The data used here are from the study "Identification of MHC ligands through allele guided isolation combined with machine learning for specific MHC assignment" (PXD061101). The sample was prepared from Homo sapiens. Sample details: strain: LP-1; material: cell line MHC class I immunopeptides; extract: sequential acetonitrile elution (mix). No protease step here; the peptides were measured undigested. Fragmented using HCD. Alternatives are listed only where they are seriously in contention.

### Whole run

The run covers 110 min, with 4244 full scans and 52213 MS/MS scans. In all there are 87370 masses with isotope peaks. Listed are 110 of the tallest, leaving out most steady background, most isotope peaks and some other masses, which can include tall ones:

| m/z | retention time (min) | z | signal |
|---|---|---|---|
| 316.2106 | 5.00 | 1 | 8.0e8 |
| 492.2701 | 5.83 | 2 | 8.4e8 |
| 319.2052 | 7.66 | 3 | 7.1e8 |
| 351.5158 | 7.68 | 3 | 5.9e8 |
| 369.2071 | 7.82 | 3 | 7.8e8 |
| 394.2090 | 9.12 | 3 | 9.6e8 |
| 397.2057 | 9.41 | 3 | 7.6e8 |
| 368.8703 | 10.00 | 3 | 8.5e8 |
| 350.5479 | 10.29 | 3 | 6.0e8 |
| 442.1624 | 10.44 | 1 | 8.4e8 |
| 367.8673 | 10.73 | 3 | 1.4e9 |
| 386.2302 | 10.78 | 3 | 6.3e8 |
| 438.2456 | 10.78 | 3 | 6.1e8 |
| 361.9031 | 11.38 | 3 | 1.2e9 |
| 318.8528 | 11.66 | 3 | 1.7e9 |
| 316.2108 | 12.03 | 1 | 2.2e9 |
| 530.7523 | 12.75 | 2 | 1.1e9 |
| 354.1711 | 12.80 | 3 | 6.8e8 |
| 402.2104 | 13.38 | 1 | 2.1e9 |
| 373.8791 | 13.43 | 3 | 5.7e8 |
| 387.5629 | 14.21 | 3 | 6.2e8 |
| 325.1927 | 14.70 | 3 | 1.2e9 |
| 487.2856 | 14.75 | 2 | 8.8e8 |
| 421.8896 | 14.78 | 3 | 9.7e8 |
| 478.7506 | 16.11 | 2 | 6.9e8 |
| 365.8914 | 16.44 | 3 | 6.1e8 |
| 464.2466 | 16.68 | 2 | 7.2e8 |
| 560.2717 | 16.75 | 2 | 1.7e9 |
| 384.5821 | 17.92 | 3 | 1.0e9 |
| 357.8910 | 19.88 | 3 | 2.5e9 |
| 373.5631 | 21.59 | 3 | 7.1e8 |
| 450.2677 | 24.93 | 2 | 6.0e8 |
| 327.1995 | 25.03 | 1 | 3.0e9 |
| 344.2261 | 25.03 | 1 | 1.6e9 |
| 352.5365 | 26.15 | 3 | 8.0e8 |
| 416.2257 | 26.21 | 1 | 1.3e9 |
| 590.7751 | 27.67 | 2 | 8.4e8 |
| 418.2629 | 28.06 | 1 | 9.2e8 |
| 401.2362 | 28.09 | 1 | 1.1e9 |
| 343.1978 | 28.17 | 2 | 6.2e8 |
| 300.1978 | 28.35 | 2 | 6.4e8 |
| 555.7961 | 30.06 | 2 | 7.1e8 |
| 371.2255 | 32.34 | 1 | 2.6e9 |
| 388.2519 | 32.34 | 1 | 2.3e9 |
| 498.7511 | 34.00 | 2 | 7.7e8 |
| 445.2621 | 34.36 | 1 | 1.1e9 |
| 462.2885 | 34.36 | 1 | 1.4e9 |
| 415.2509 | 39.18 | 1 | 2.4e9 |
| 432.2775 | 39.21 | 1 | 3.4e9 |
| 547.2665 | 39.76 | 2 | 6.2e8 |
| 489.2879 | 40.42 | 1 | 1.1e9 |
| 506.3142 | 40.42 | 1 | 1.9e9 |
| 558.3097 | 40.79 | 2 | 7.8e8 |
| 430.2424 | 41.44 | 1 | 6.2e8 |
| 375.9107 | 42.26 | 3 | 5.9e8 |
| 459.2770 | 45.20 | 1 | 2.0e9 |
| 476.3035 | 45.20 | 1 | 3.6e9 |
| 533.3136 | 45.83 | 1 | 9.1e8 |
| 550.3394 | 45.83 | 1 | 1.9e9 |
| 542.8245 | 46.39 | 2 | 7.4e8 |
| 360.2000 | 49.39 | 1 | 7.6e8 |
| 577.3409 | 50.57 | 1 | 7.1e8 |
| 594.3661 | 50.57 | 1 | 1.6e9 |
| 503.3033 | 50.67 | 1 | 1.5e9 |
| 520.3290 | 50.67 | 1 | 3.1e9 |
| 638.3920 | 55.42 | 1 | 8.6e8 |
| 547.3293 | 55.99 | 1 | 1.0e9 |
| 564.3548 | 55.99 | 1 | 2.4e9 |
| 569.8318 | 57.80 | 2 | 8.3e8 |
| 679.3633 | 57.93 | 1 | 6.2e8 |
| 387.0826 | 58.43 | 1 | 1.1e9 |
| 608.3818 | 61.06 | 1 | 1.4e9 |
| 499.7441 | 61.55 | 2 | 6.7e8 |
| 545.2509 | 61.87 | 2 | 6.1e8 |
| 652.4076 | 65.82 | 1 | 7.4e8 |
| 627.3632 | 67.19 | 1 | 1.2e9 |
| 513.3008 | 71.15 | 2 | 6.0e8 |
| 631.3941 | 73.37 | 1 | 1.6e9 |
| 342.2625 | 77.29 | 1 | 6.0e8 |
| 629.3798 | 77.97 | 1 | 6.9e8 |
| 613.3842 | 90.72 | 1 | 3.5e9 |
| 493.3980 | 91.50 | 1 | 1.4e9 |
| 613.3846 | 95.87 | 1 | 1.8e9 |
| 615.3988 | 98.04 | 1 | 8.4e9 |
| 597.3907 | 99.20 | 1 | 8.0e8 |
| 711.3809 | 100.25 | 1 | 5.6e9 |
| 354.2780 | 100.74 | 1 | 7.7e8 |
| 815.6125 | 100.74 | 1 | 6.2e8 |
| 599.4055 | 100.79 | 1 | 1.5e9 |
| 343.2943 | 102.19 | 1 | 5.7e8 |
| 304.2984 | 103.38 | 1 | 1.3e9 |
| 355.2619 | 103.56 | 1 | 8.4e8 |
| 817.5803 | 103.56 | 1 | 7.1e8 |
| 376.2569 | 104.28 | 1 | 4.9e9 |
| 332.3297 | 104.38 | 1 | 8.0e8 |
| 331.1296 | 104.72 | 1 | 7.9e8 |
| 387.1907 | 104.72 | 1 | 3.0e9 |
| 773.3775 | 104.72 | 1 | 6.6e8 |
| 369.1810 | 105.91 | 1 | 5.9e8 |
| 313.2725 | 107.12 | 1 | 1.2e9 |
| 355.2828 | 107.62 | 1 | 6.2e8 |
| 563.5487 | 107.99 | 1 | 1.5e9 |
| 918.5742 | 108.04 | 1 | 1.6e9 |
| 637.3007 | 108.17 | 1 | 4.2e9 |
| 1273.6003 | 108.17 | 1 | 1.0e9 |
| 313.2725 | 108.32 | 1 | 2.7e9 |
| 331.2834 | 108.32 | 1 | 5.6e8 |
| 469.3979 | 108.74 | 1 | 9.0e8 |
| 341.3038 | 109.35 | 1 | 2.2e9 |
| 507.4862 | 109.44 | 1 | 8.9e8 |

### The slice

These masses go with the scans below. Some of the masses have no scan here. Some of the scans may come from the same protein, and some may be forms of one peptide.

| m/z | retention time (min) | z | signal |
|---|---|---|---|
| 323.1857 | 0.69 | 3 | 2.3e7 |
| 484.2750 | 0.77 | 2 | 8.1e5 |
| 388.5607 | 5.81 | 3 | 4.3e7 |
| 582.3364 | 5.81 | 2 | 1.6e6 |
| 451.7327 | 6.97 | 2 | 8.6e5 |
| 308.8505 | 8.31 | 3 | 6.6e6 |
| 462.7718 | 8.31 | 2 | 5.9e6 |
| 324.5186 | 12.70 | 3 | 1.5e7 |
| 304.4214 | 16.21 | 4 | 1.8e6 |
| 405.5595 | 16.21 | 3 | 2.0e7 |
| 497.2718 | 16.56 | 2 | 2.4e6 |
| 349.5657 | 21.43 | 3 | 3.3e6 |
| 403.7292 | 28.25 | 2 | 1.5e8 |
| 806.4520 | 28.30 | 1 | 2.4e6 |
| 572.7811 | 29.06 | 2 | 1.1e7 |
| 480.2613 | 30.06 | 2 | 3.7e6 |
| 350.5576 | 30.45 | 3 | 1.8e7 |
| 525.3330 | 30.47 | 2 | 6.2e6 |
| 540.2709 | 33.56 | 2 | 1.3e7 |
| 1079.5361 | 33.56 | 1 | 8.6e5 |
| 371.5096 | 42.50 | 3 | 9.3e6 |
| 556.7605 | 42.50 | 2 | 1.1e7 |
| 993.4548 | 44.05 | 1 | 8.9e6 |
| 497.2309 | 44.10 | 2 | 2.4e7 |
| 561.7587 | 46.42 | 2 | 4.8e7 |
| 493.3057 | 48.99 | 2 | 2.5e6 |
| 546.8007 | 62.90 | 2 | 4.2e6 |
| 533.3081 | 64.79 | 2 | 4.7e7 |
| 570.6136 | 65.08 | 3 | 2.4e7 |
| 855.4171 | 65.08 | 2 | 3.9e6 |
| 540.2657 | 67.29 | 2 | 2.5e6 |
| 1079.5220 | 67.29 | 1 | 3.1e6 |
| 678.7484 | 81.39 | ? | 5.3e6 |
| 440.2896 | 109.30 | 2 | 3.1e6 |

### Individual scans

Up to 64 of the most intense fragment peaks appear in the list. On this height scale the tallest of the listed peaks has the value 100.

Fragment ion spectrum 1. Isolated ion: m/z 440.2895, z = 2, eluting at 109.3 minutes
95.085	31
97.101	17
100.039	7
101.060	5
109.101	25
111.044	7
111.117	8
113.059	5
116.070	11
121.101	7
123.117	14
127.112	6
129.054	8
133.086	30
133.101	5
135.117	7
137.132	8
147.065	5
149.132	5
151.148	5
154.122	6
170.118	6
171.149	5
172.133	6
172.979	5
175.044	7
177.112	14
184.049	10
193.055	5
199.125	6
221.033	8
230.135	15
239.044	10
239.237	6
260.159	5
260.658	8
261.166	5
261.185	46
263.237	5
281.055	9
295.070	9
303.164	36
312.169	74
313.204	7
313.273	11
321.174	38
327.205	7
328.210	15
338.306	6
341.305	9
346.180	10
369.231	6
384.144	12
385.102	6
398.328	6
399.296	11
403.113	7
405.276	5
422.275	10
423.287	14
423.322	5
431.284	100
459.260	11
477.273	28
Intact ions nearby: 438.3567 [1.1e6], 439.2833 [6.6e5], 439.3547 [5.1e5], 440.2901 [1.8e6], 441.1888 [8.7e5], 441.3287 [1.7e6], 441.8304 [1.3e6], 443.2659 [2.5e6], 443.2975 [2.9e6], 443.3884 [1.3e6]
Possible peptides: none found

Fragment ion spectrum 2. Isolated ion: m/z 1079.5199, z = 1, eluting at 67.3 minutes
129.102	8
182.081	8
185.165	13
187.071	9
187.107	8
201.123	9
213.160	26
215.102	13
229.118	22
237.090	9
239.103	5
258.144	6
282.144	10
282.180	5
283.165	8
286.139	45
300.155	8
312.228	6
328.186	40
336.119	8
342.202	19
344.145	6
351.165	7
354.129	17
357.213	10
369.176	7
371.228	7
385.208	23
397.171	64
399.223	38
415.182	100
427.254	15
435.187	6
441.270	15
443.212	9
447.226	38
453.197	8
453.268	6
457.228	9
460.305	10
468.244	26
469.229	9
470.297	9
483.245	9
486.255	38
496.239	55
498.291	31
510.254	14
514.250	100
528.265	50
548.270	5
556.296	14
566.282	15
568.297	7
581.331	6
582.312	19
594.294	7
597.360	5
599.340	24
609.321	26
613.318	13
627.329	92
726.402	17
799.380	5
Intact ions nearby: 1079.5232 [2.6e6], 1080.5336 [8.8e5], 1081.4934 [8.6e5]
Possible peptides:
1) EVADVLVDGY: 99%
Protein: Mitochondrial disaggregase (CLPB, Q9H078)
Assignments:
mz,ion
182.081,y1+
201.123,a2+
229.118,b2+
239.103,y2+
286.139,internal-VAD
300.155,b3+
312.228,internal-VLV
328.186,internal-DVL
336.119,y3-H2O+
354.129,y3+
385.208,internal-VADV
399.223,internal-ADVL
415.182,b4+
427.254,internal-DVLV
435.187,y4-H2O+
453.197,y4+
486.255,a5+
496.239,b5-H2O+
514.250,b5+
548.270,y5-H2O+
566.282,y5+
599.340,a6+
609.321,b6-H2O+
627.329,b6+
726.402,b7+

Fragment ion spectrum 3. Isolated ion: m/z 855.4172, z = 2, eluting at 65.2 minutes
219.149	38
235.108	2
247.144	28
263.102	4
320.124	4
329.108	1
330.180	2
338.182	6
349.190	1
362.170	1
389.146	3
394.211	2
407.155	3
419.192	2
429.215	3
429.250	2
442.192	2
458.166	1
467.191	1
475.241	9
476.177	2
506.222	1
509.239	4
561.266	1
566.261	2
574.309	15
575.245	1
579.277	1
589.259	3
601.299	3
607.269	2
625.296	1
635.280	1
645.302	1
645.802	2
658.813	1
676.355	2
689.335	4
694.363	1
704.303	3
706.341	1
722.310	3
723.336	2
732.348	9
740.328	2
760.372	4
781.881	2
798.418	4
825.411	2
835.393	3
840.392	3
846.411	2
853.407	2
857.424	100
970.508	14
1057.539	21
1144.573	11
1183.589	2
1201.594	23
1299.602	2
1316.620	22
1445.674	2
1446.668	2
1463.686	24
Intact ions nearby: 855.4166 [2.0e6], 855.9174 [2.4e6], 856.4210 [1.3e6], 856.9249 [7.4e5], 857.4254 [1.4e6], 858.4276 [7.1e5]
Possible peptides:
1) FVFDGSSLPADVHRY: 99%
Protein: Lipid scramblase CLPTM1L (CLPTM1L, Q96KA5)
Assignments:
mz,ion
219.149,a2+
235.108,internal-FD-CO
247.144,b2+
263.102,internal-FD
320.124,internal-FDG
338.182,y2+
362.170,internal-VFD
394.211,b3+
407.155,internal-FDGS
419.192,internal-VFDG
429.215,y7++
475.241,y3+
509.239,b4+
566.261,b5+
574.309,y4+
601.299,y11++
635.280,b6-H2O+
658.813,y12++
676.355,internal-PADVHR
689.335,y5+
722.310,b7-H2O+
723.336,y13-H2O++
732.348,y13++
740.328,b7+
760.372,y6+
781.881,y14++
825.411,a8+
835.393,b8-H2O+
840.392,y7-NH3+
846.411,parent-H2O++
853.407,b8+
857.424,y7+
970.508,y8+
1057.539,y9+
1144.573,y10+
1183.589,y11-H2O+
1201.594,y11+
1299.602,y12-NH3+
1316.620,y12+
1445.674,y13-H2O+
1446.668,y13-NH3+
1463.686,y13+

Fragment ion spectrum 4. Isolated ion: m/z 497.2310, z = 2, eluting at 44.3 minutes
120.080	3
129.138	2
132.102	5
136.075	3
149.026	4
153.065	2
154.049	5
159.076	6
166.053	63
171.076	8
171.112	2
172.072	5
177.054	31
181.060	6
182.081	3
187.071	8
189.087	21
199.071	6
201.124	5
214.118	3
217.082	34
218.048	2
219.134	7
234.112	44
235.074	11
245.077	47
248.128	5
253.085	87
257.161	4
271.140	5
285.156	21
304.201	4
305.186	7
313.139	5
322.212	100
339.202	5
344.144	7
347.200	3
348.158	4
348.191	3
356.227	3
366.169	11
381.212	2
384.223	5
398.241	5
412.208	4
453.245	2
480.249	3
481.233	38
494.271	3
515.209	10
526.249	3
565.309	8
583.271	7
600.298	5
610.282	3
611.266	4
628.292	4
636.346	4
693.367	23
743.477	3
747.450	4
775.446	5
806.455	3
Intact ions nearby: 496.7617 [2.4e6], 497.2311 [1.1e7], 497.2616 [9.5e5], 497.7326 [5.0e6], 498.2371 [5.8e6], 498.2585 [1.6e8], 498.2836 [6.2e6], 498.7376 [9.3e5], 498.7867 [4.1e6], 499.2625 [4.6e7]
Possible peptides:
1) DEVNGLISM(+15.99): 99%
Protein: 116 kDa U5 small nuclear ribonucleoprotein component (EFTUD2, Q15029)
Assignments:
mz,ion
166.053,y1+
189.087,y2-CH4SO+
217.082,a2+
235.074,y2-H2O+
245.077,b2+
253.085,y2+
271.140,internal-VNG
285.156,internal-NGL
344.144,b3+
348.158,y3-H2O+
366.169,y3+
384.223,internal-VNGL
398.241,internal-NGLI
515.209,b5+
600.298,a6+
610.282,b6-H2O+
611.266,b6-NH3+
628.292,b6+

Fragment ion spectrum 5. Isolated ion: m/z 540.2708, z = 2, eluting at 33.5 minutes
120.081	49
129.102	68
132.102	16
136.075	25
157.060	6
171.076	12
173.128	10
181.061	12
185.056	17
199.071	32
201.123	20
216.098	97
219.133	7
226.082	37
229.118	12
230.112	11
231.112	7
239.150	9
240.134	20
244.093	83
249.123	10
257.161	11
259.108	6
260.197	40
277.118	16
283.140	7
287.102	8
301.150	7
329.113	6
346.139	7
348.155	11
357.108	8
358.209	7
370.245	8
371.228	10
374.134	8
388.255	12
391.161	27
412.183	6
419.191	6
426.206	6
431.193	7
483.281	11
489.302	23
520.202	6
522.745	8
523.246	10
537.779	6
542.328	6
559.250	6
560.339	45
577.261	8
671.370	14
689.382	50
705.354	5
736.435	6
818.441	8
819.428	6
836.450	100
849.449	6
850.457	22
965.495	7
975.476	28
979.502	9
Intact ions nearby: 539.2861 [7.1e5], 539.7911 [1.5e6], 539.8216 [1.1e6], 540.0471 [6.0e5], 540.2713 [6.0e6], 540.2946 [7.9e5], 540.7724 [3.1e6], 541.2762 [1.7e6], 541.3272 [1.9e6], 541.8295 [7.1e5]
Possible peptides:
1) NEFEATQKL: 99%
Protein: Nuclear factor interleukin-3-regulated protein (NFIL3, Q16649)
Assignments:
mz,ion
120.081,imm F
132.102,y1+
216.098,a2+
226.082,b2-H2O+
230.112,internal-TQ
244.093,b2+
249.123,internal-EF-CO
257.161,internal-QK
259.108,internal-EF-H2O
260.197,y2+
277.118,internal-EF
283.140,internal-ATQ-H2O
301.150,internal-ATQ
348.155,internal-FEA
358.209,internal-TQK
370.245,y3-H2O+
371.228,y3-NH3+
374.134,b3-NH3+
388.255,y3+
391.161,b3+
489.302,y4+
520.202,b4+
542.328,y5-H2O+
560.339,y5+
671.370,y6-H2O+
689.382,y6+
818.441,y7-H2O+
819.428,y7-NH3+
836.450,y7+
965.495,y8+

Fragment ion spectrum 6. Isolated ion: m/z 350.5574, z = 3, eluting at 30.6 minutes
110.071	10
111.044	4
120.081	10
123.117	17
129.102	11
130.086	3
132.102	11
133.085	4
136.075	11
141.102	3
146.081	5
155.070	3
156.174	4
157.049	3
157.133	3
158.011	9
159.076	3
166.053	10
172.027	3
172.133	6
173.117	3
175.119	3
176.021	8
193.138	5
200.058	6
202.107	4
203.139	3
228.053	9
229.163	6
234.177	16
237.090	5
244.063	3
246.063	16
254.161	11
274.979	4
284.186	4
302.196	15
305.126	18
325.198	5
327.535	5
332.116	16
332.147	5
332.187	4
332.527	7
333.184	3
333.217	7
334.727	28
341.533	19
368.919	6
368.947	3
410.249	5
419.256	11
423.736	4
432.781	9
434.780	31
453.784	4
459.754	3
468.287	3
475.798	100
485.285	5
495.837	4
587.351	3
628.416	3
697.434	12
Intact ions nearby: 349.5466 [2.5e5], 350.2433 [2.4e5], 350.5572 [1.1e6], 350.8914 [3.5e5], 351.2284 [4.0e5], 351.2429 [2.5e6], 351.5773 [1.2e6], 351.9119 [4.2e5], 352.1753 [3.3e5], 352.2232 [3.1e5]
Possible peptides:
1) VPRPAARVAL: 90%
Protein: Glutamine amidotransferase-like class 1 domain-containing protein 3, mitochondrial (GATD3, P0DPI2)
Assignments:
mz,ion
132.102,y1+
203.139,y2+
325.198,internal-RPA
475.798,y9++
697.434,y7+

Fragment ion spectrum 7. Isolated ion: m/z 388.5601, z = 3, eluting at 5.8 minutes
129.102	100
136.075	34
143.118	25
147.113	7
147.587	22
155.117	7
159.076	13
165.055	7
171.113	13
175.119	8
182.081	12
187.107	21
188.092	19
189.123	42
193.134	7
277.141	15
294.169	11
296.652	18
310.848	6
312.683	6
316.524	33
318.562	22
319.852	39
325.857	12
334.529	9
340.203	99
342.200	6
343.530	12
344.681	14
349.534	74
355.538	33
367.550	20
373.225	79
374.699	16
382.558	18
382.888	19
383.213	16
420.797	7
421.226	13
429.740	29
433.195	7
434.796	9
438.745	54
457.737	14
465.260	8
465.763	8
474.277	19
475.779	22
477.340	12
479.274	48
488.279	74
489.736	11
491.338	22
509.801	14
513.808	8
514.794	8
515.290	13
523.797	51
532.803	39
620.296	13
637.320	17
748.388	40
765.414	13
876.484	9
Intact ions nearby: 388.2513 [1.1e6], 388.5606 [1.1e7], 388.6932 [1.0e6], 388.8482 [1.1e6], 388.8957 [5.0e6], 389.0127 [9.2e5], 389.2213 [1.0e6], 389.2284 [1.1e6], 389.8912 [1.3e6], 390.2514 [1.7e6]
Possible peptides:
1) HRYYKKVAV: 99%
Protein: CCAAT/enhancer-binding protein zeta (CEBPZ, Q03701)
Assignments:
mz,ion
136.075,imm Y
147.587,b2++
171.113,y2-H2O+
189.123,y2+
277.141,b2-NH3+
294.169,b2+
374.699,b5++
382.558,parent-H2O+++
382.888,parent-NH3+++
429.740,b6-H2O++
438.745,b6++
479.274,b7-H2O++
488.279,b7++
513.808,y8++
514.794,b8-H2O++
523.797,b8++
620.296,b4+
748.388,b5+
876.484,b6+

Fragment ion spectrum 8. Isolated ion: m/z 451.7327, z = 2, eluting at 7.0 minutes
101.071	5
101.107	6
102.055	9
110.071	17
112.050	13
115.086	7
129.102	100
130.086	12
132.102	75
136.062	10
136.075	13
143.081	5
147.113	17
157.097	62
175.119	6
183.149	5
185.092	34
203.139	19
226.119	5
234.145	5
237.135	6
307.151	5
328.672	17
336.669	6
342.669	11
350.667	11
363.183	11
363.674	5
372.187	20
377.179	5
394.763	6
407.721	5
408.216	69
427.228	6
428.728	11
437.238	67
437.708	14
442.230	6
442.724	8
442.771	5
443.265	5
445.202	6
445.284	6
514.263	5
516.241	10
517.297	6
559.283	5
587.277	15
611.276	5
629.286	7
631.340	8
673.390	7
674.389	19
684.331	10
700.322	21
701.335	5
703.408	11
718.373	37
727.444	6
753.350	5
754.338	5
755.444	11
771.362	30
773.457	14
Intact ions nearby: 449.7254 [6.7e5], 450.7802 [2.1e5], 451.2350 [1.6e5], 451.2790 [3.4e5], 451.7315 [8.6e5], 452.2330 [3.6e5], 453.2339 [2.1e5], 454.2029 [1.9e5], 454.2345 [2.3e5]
Possible peptides:
1) SPSNKDAAL: 99%
Protein: Mitochondrial disaggregase (CLPB, Q9H078)
Assignments:
mz,ion
101.107,imm K
115.086,internal-AA-CO
132.102,y1+
143.081,internal-AA
157.097,a2+
185.092,b2+
203.139,y2+
350.667,b7++
377.179,b8-H2O++
408.216,y8++
427.228,internal-PSNK
442.724,parent-H2O++
445.202,internal-SNKD
514.263,b5+
517.297,y5+
611.276,b6-H2O+
629.286,b6+
631.340,y6+
700.322,b7+
718.373,y7+
753.350,b8-H2O+
754.338,b8-NH3+
771.362,b8+

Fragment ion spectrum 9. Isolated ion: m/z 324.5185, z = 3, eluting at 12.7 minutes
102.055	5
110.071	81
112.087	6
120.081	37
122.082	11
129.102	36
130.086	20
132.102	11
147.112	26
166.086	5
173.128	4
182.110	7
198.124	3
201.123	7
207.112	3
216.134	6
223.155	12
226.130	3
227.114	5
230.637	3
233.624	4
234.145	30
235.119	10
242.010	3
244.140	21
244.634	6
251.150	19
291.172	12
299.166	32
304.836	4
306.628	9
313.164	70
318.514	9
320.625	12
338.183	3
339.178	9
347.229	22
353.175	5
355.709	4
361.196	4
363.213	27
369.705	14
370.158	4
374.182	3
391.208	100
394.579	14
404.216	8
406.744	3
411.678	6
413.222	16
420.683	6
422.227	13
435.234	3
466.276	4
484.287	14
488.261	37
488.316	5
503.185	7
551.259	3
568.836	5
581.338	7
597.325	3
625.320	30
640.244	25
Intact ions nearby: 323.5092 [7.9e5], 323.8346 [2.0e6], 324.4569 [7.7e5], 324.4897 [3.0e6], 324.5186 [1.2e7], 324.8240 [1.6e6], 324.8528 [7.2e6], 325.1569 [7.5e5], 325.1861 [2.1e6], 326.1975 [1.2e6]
Possible peptides:
1) RSFPHLSK: 99%
Protein: Uncharacterized protein C1orf226 (C1orf226, A1L170)
Assignments:
mz,ion
110.071,imm H
112.087,imm R-NH3
120.081,imm F
129.102,y1-H2O+
130.086,y1-NH3+
147.112,y1+
173.128,internal-LS-CO
201.123,internal-LS
216.134,y2-H2O+
223.155,internal-HL-CO
226.130,b2-H2O+
227.114,b2-NH3+
234.145,y2+
235.119,internal-PH
244.140,b2+
244.634,b4++
251.150,internal-HL
291.172,y5++
313.164,b5++
318.514,parent-H2O+++
338.183,internal-HLS
347.229,y3+
361.196,b6-NH3++
363.213,a3+
369.705,b6++
374.182,b3-NH3+
391.208,b3+
404.216,b7-H2O++
413.222,b7++
435.234,internal-PHLS
466.276,y4-H2O+
484.287,y4+
488.261,b4+
581.338,y5+
597.325,a5+
625.320,b5+

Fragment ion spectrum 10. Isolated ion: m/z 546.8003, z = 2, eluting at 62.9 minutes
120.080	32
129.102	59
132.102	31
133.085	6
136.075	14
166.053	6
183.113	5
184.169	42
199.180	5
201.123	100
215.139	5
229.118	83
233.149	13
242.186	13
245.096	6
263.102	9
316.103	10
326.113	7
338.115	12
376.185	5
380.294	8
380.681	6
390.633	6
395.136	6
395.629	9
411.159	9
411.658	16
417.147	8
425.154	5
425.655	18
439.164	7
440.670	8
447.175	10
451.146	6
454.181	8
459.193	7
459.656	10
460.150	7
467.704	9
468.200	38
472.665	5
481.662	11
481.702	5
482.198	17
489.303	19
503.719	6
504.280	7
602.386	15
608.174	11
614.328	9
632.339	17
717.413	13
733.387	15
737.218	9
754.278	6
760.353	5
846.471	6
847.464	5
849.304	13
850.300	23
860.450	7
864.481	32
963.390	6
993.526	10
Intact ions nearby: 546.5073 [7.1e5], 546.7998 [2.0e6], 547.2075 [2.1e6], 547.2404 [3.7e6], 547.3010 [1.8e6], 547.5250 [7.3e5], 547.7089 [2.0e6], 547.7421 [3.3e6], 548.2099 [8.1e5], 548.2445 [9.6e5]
Possible peptides:
1) VEFDLKQTL: 99%
Protein: Phenylalanine--tRNA ligase, mitochondrial (FARS2, O95363)
Assignments:
mz,ion
120.080,imm F
132.102,y1+
201.123,a2+
215.139,y2-H2O+
229.118,b2+
233.149,y2+
242.186,internal-LK
263.102,internal-FD
376.185,b3+
489.303,y4+
504.280,internal-FDLK
602.386,y5+
717.413,y6+
846.471,y7-H2O+
860.450,b7+
864.481,y7+
993.526,y8+

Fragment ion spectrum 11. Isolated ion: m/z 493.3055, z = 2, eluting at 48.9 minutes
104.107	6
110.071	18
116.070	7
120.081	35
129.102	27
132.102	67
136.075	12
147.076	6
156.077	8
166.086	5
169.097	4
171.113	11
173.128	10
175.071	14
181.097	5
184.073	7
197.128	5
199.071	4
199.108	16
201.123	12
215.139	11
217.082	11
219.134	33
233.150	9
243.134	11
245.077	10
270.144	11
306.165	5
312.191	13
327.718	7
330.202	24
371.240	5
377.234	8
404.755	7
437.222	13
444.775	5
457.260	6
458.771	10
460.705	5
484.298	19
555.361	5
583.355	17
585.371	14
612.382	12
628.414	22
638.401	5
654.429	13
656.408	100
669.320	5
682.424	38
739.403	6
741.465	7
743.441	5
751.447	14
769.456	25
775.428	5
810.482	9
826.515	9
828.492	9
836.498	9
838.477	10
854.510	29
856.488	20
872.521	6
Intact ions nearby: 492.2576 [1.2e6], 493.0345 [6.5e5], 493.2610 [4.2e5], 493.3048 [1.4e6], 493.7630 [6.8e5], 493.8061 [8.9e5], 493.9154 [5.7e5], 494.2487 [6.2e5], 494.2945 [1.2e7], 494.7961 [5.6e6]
Possible peptides:
1) ITRITAPTL: 99%
Protein: Serine incorporator 3 (SERINC3, Q13530)
Assignments:
mz,ion
132.102,y1+
197.128,b2-H2O+
215.139,b2+
233.150,y2+
270.144,internal-TAP
312.191,y3-H2O+
330.202,y3+
371.240,b3+
377.234,b7++
484.298,parent-H2O++
585.371,b5+
628.414,a6+
638.401,b6-H2O+
656.408,b6+
826.515,a8+
836.498,b8-H2O+
854.510,b8+
872.521,y8+

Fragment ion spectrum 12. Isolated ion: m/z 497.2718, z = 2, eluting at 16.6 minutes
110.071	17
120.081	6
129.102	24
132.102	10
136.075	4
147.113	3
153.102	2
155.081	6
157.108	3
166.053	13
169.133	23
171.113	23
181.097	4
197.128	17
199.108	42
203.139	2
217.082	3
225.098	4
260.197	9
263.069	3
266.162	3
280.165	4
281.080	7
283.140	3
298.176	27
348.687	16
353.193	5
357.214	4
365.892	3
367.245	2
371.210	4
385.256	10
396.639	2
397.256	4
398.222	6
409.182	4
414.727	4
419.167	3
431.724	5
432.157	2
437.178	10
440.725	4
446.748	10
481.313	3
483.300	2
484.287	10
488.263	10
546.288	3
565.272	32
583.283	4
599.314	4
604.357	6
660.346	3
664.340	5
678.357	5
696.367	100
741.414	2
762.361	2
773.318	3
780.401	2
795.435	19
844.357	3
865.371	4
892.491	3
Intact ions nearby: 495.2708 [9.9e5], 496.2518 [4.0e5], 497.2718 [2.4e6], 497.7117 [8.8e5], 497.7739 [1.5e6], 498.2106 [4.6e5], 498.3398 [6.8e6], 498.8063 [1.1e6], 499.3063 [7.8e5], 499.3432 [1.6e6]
Possible peptides:
1) TPVPDSHKL: 99%
Protein: Proteasome activator complex subunit 4 (PSME4, Q14997)
Assignments:
mz,ion
110.071,imm H
132.102,y1+
169.133,internal-PV-CO
171.113,a2+
181.097,b2-H2O+
197.128,internal-PV
199.108,b2+
225.098,internal-SH
260.197,y2+
266.162,internal-HK
280.165,b3-H2O+
298.176,b3+
348.687,y6++
353.193,internal-SHK
397.256,y3+
398.222,y7++
431.724,b8++
437.178,internal-PDSH
446.748,y8++
484.287,y4+
488.263,parent-H2O++
565.272,internal-PDSHK
599.314,y5+
678.357,y6-H2O+
696.367,y6+
795.435,y7+
892.491,y8+

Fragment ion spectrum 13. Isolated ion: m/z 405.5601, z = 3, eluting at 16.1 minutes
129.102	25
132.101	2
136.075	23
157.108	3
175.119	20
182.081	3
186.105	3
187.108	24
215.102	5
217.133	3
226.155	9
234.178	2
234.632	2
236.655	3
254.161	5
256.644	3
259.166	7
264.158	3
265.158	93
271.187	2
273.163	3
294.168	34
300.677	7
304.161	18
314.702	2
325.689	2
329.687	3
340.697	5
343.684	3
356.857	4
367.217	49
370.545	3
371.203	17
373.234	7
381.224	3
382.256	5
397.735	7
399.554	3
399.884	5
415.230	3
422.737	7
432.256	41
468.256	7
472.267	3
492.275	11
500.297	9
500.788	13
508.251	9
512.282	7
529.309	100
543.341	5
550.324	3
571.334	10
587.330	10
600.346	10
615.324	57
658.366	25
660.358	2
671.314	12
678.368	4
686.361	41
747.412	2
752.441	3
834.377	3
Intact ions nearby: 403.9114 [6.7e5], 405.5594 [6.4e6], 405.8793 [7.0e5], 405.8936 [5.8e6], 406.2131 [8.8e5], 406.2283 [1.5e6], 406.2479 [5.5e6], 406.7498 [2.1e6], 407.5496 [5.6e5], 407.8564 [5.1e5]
Possible peptides:
1) DVRPFAPKER: 99%
Protein: U5 small nuclear ribonucleoprotein 40 kDa protein (SNRNP40, Q96DI7)
Assignments:
mz,ion
157.108,y1-H2O+
175.119,y1+
186.105,b3++
187.108,a2+
215.102,b2+
226.155,internal-PK
234.632,b4++
254.161,internal-RP
256.644,y4-NH3++
265.158,y4++
300.677,y5++
304.161,y2+
343.684,b6++
367.217,y9+++
371.203,b3+
399.554,parent-H2O+++
399.884,parent-NH3+++
415.230,y3-NH3+
422.737,y7++
432.256,y3+
468.256,b4+
472.267,internal-RPFA
492.275,y8-NH3++
500.297,internal-VRPF
500.788,y8++
512.282,y4-NH3+
529.309,y4+
550.324,y9++
587.330,a5+
600.346,y5+
615.324,b5+
658.366,a6+
686.361,b6+
747.412,y6+

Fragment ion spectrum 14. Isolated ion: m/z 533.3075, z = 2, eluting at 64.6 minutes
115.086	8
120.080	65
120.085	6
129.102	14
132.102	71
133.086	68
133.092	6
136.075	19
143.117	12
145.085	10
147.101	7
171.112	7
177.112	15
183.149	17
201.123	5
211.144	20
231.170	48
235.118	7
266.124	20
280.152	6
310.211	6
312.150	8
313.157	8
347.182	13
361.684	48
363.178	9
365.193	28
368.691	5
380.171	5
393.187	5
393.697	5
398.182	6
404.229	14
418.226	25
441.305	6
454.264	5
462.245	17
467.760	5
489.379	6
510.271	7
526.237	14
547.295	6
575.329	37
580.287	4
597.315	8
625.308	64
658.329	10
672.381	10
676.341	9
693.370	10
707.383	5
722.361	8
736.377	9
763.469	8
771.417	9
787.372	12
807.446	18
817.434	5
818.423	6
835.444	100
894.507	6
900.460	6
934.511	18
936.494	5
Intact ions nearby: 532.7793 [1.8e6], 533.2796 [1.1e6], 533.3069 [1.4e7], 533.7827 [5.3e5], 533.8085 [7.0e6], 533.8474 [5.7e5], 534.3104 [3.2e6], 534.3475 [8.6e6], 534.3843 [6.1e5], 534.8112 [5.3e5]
Possible peptides:
1) YPHQVPLVL: 90%
Protein: Proteasome activator complex subunit 4 (PSME4, Q14997)
Assignments:
mz,ion
132.102,y1+
136.075,imm Y
183.149,internal-PL-CO
211.144,internal-PL
231.170,y2+
235.118,internal-PH
266.124,internal-HQ
310.211,internal-VPL
313.157,b5++
361.684,b6++
363.178,internal-PHQ
365.193,internal-HQV
380.171,b3-H2O+
398.182,b3+
418.226,b7++
441.305,y4+
462.245,internal-PHQV
467.760,b8++
526.237,b4+
597.315,a5+
625.308,b5+
672.381,internal-PHQVPL
722.361,b6+
807.446,a7+
817.434,b7-H2O+
818.423,b7-NH3+
835.444,b7+
934.511,b8+

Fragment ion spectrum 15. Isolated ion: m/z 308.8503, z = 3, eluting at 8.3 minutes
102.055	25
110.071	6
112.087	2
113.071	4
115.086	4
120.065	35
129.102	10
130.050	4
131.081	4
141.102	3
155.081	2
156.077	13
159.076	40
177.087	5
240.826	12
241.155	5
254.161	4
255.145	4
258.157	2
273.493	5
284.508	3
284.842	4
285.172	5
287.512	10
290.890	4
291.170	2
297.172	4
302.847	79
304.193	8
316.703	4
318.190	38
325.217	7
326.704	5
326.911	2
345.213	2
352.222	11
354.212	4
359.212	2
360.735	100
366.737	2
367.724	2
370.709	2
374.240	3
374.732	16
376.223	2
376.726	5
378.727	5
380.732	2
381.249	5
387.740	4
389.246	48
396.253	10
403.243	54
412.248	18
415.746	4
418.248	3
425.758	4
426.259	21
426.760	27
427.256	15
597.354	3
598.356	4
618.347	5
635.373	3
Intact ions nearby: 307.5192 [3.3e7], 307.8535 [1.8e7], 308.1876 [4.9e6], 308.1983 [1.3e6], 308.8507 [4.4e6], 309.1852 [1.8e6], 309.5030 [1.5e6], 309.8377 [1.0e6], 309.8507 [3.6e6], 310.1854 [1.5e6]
Possible peptides:
1) APRRPGIGT: 99%
Protein: Protein argonaute-1 (AGO1, Q9UL18)
Assignments:
mz,ion
102.055,y1-H2O+
112.087,imm R-NH3
120.065,y1+
141.102,a2+
155.081,internal-PG
159.076,y2-H2O+
177.087,y2+
241.155,b4++
254.161,internal-PR
285.172,y8+++
302.847,parent-H2O+++
318.190,b6++
374.732,b7++
378.727,y7++
403.243,b8++
418.248,y8-H2O++
427.256,y8++
618.347,b6-NH3+
635.373,b6+

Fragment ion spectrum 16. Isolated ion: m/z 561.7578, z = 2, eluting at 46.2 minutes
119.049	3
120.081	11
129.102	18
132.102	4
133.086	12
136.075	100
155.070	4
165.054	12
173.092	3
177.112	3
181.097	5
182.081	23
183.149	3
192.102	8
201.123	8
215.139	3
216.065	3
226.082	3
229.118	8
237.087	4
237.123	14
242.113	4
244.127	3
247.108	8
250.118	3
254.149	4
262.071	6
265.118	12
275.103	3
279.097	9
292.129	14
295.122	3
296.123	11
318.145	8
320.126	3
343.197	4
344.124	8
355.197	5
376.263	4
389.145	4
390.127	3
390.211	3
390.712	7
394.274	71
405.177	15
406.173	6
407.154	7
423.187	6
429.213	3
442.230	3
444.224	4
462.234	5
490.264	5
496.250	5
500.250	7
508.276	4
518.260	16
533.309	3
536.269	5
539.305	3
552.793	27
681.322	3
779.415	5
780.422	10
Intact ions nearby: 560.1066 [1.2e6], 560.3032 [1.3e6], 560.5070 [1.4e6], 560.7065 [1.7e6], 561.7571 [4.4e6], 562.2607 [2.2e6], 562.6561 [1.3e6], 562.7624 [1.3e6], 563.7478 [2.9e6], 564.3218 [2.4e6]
Possible peptides:
1) YTASIYQNY: 99%
Protein: Nuclear factor interleukin-3-regulated protein (NFIL3, Q16649)
Assignments:
mz,ion
136.075,imm Y
182.081,y1+
237.123,a2+
247.108,b2-H2O+
265.118,b2+
279.097,y2-NH3+
296.123,y2+
318.145,b3-H2O+
405.177,b4-H2O+
406.173,y3-H2O+
407.154,y3-NH3+
423.187,b4+
508.276,a5+
518.260,b5-H2O+
536.269,b5+
681.322,b6-H2O+

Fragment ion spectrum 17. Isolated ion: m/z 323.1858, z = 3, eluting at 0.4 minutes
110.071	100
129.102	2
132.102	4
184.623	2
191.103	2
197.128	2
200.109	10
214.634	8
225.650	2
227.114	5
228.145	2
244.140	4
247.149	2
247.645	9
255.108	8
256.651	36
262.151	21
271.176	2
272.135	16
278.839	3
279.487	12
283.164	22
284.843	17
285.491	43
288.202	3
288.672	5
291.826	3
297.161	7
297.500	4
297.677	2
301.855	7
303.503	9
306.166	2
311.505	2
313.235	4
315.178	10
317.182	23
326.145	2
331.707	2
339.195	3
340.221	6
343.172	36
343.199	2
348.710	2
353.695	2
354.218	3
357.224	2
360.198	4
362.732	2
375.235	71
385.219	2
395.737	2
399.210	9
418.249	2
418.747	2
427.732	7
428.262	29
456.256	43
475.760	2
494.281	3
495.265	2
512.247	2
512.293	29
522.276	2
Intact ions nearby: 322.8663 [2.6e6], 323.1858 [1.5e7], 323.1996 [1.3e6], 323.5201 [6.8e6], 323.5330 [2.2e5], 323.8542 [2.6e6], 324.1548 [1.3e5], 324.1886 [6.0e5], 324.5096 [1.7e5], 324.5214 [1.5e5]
Possible peptides:
1) DRAIHSRL: 99%
Protein: Peroxisomal ATPase PEX1 (PEX1, O43933)
Assignments:
mz,ion
110.071,imm H
132.102,y1+
228.145,internal-RA
244.140,a2+
247.645,y4-H2O++
255.108,b2-NH3+
256.651,y4++
271.176,y2-NH3+
272.135,b2+
284.843,y7+++
288.202,y2+
297.161,b5++
315.178,a3+
317.182,parent-H2O+++
326.145,b3-NH3+
343.172,b3+
348.710,y6++
357.224,y3-H2O+
375.235,y3+
418.249,y7-NH3++
418.747,y7-NH3++ iso1
428.262,a4+
456.256,b4+
494.281,y4-H2O+
495.265,y4-NH3+
512.293,y4+

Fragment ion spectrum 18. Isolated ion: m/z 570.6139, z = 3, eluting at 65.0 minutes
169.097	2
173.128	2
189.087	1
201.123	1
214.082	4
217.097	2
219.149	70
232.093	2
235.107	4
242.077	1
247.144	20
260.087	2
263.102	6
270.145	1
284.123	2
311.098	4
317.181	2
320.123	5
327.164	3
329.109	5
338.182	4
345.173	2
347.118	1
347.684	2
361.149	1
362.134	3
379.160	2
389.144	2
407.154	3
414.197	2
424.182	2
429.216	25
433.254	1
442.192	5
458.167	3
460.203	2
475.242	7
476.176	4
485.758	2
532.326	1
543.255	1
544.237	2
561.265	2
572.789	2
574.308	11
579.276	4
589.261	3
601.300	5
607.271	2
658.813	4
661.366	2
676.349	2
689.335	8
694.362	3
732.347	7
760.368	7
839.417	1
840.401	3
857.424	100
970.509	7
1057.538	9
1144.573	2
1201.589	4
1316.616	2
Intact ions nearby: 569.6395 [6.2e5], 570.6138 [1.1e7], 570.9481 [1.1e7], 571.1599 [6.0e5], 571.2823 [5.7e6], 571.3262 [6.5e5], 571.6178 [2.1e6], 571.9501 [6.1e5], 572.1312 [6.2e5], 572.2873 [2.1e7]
Same neutral mass as scan 3, in a different charge state and at about the same time. Recurring here: scan 3's y8+, y9+, y10+, y11+, y11++, y12+, y12++ and y13++.
Possible peptides:
1) FVFDGSSLPADVHRY: 99%
Protein: Lipid scramblase CLPTM1L (CLPTM1L, Q96KA5)
Assignments:
mz,ion
169.097,internal-PA
173.128,internal-SL-CO
201.123,internal-SL
214.082,internal-GSS-H2O
219.149,a2+
232.093,internal-GSS
235.107,internal-FD-CO
242.077,internal-DGS-H2O
247.144,b2+
260.087,internal-DGS
263.102,internal-FD
284.123,internal-PAD
320.123,internal-FDG
338.182,y2+
345.173,y5++
347.118,internal-DGSS
407.154,internal-FDGS
429.216,y7++
475.242,y3+
485.758,y8++
572.789,y10++
574.308,y4+
601.300,y11++
658.813,y12++
676.349,internal-PADVHR
689.335,y5+
732.347,y13++
760.368,y6+
839.417,y7-H2O+
840.401,y7-NH3+
857.424,y7+
970.509,y8+
1057.538,y9+
1144.573,y10+
1201.589,y11+
1316.616,y12+

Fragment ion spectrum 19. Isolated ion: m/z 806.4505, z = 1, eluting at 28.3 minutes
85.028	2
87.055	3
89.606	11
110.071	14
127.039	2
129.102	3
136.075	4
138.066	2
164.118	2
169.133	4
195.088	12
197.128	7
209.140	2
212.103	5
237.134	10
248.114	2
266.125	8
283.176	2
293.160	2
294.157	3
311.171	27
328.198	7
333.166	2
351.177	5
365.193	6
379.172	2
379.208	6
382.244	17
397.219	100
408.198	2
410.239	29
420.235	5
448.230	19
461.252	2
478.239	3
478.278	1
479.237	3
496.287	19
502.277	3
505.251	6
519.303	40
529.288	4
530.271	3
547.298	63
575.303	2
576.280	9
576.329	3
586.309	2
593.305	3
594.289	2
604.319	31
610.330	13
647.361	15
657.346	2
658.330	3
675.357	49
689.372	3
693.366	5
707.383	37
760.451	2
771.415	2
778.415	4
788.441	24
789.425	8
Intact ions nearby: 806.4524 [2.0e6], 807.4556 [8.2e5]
Possible peptides:
1) VPNVHGAL: 99%
Protein: Polypyrimidine tract-binding protein 1 (PTBP1, P26599)
Assignments:
mz,ion
87.055,imm N
110.071,imm H
169.133,a2+
195.088,internal-HG
197.128,b2+
209.140,internal-VH-CO
212.103,internal-PN
237.134,internal-VH
266.125,internal-HGA
283.176,a3+
294.157,internal-VHG
311.171,b3+
351.177,internal-NVH
365.193,internal-VHGA
379.208,y4-H2O+
382.244,a4+
397.219,y4+
408.198,internal-NVHG
410.239,b4+
448.230,internal-PNVH
496.287,y5+
505.251,internal-PNVHG
519.303,a5+
529.288,b5-H2O+
530.271,b5-NH3+
547.298,b5+
576.329,a6+
586.309,b6-H2O+
593.305,y6-NH3+
604.319,b6+
610.330,y6+
647.361,a7+
657.346,b7-H2O+
658.330,b7-NH3+
675.357,b7+
707.383,y7+
788.441,parent-H2O+
789.425,parent-NH3+

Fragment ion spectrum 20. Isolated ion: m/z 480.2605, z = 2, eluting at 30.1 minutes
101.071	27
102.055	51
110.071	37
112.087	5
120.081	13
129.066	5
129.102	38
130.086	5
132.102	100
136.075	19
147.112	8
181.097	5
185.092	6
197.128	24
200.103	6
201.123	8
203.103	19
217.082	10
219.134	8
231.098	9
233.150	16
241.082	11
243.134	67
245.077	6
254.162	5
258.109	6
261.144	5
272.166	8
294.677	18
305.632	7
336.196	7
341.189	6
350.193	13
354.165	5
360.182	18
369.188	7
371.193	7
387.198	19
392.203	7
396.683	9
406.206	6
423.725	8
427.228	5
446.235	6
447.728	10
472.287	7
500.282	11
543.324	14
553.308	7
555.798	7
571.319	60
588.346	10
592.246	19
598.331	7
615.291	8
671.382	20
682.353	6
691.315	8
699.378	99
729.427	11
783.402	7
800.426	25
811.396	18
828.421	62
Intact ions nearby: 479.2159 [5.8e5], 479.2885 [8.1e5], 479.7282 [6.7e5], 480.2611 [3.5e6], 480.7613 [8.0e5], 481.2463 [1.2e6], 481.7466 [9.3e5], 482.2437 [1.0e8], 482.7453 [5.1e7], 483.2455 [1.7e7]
Possible peptides:
1) TERLAQEL: 98%
Protein: V-type proton ATPase 116 kDa subunit a 3 (TCIRG1, Q13488)
Assignments:
mz,ion
101.071,imm Q
102.055,imm E
112.087,imm R-NH3
132.102,y1+
200.103,internal-AQ
203.103,a2+
231.098,b2+
243.134,y2-H2O+
258.109,internal-QE
261.144,y2+
341.189,b6-H2O++
350.193,b6++
369.188,b3-H2O+
371.193,y3-H2O+
387.198,b3+
472.287,a4+
500.282,b4+
543.324,a5+
553.308,b5-H2O+
571.319,b5+
671.382,a6+
682.353,b6-NH3+
699.378,b6+
729.427,y6+
800.426,a7+
811.396,b7-NH3+
828.421,b7+

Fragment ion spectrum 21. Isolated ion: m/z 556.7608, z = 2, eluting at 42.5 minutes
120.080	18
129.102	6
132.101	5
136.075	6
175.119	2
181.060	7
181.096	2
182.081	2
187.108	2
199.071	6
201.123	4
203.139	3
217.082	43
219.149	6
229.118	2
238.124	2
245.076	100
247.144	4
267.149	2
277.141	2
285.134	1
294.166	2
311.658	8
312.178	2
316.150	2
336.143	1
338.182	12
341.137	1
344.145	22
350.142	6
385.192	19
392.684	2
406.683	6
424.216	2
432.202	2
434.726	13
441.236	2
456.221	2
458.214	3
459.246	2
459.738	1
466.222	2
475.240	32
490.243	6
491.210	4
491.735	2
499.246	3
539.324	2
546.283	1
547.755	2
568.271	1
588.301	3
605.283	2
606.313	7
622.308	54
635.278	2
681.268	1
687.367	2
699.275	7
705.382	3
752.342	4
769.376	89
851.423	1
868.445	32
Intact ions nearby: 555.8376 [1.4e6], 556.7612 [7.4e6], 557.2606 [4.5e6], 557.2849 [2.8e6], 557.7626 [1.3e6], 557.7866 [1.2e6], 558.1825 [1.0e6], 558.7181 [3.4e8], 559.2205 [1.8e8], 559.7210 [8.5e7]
Possible peptides:
1) DEVFFHRY: 99%
Protein: CCAAT/enhancer-binding protein zeta (CEBPZ, Q03701)
Assignments:
mz,ion
120.080,imm F
136.075,imm Y
182.081,y1+
201.123,internal-EV-CO
217.082,a2+
219.149,internal-VF-CO
229.118,internal-EV
245.076,b2+
247.144,internal-VF
285.134,internal-FH
294.166,internal-HR
311.658,y4++
316.150,a3+
338.182,y2+
344.145,b3+
385.192,y5++
432.202,internal-FFH
434.726,y6++
441.236,internal-FHR
458.214,y3-NH3+
466.222,b7++
475.240,y3+
490.243,y7-H2O++
491.210,b4+
499.246,y7++
547.755,parent-H2O++
588.301,internal-FFHR
605.283,y4-NH3+
622.308,y4+
769.376,y5+
851.423,y6-NH3+
868.445,y6+

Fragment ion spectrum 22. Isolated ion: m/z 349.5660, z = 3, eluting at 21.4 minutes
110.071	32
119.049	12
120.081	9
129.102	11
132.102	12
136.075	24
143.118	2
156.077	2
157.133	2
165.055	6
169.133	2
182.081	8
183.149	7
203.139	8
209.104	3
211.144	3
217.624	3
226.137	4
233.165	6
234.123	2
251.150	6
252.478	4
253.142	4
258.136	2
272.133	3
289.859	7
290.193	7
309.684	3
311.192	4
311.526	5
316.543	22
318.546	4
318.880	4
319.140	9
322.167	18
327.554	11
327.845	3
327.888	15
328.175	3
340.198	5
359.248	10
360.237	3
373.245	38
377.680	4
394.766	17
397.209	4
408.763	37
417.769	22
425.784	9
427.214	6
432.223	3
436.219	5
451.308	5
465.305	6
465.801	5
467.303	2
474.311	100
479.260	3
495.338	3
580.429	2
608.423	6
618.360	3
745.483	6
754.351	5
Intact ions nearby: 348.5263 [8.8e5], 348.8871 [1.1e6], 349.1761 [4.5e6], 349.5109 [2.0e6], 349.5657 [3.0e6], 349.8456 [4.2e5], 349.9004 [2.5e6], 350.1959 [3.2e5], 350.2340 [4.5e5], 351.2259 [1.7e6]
Possible peptides:
1) VPIRKIHAL: 99%
Protein: Nardilysin (NRDC, O43847)
Assignments:
mz,ion
110.071,imm H
132.102,y1+
169.133,a2+
203.139,y2+
316.543,y8+++
340.198,y3+
425.784,y7++
465.801,y8-NH3++
474.311,y8++
495.338,internal-PIRK
608.423,internal-PIRKI
745.483,internal-PIRKIH

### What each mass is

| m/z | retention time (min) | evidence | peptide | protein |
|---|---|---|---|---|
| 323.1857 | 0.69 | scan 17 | DRAIHSRL | PEX1 |
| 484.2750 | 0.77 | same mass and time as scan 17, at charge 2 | DRAIHSRL | PEX1 |
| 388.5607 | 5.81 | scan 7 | HRYYKKVAV | CEBPZ |
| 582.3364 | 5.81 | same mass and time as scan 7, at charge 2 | HRYYKKVAV | CEBPZ |
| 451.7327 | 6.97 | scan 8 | SPSNKDAAL | CLPB |
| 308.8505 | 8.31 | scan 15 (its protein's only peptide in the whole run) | APRRPGIGT | AGO1 (rests on one peptide) |
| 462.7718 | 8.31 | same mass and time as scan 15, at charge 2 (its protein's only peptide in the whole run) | APRRPGIGT | AGO1 (rests on one peptide) |
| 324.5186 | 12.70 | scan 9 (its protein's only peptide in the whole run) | RSFPHLSK | C1orf226 (rests on one peptide) |
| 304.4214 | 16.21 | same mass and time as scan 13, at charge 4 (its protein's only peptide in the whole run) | DVRPFAPKER | SNRNP40 (rests on one peptide) |
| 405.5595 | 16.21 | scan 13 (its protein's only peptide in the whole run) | DVRPFAPKER | SNRNP40 (rests on one peptide) |
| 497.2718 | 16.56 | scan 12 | TPVPDSHKL | PSME4 |
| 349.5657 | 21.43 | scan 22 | VPIRKIHAL | NRDC |
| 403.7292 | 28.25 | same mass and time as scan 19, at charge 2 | VPNVHGAL | PTBP1 |
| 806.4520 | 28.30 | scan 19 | VPNVHGAL | PTBP1 |
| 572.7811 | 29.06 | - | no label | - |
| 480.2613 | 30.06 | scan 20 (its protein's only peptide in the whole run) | TERLAQEL | TCIRG1 (rests on one peptide) |
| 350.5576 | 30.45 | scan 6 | VPRPAARVAL | GATD3 |
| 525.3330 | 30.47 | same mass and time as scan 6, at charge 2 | VPRPAARVAL | GATD3 |
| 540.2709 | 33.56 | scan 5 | NEFEATQKL | NFIL3 |
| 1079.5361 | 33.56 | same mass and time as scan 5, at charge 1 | NEFEATQKL | NFIL3 |
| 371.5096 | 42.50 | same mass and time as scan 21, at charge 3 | DEVFFHRY | CEBPZ |
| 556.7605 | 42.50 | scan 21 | DEVFFHRY | CEBPZ |
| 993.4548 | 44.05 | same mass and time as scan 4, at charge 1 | DEVNGLISM(+15.99) | EFTUD2 |
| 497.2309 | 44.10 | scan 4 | DEVNGLISM(+15.99) | EFTUD2 |
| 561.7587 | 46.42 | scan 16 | YTASIYQNY | NFIL3 |
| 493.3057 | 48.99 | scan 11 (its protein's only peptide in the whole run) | ITRITAPTL | SERINC3 (rests on one peptide) |
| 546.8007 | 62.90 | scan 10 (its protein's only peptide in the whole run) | VEFDLKQTL | FARS2 (rests on one peptide) |
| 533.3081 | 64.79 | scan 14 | YPHQVPLVL | PSME4 |
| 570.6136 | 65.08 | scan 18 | FVFDGSSLPADVHRY | CLPTM1L |
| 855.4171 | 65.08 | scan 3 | FVFDGSSLPADVHRY | CLPTM1L |
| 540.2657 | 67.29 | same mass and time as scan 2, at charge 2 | EVADVLVDGY | CLPB |
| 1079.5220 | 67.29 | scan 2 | EVADVLVDGY | CLPB |
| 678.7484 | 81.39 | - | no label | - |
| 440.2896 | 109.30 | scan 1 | no label | - |

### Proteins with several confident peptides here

- Scans 2 and 8: 2 peptides of Mitochondrial disaggregase (CLPB, Q9H078). These scans cover residues 130-138 and 604-613 of its 707 residues.
- Scans 5 and 16: 2 peptides of Nuclear factor interleukin-3-regulated protein (NFIL3, Q16649). These scans cover residues 239-247 and 343-351 of its 462 residues.
- Scans 7 and 21: 2 peptides of CCAAT/enhancer-binding protein zeta (CEBPZ, Q03701). These scans cover residues 810-823 of its 1054 residues.
- Scans 12 and 14: 2 peptides of Proteasome activator complex subunit 4 (PSME4, Q14997). These scans cover residues 380-388 and 1635-1643 of its 1843 residues.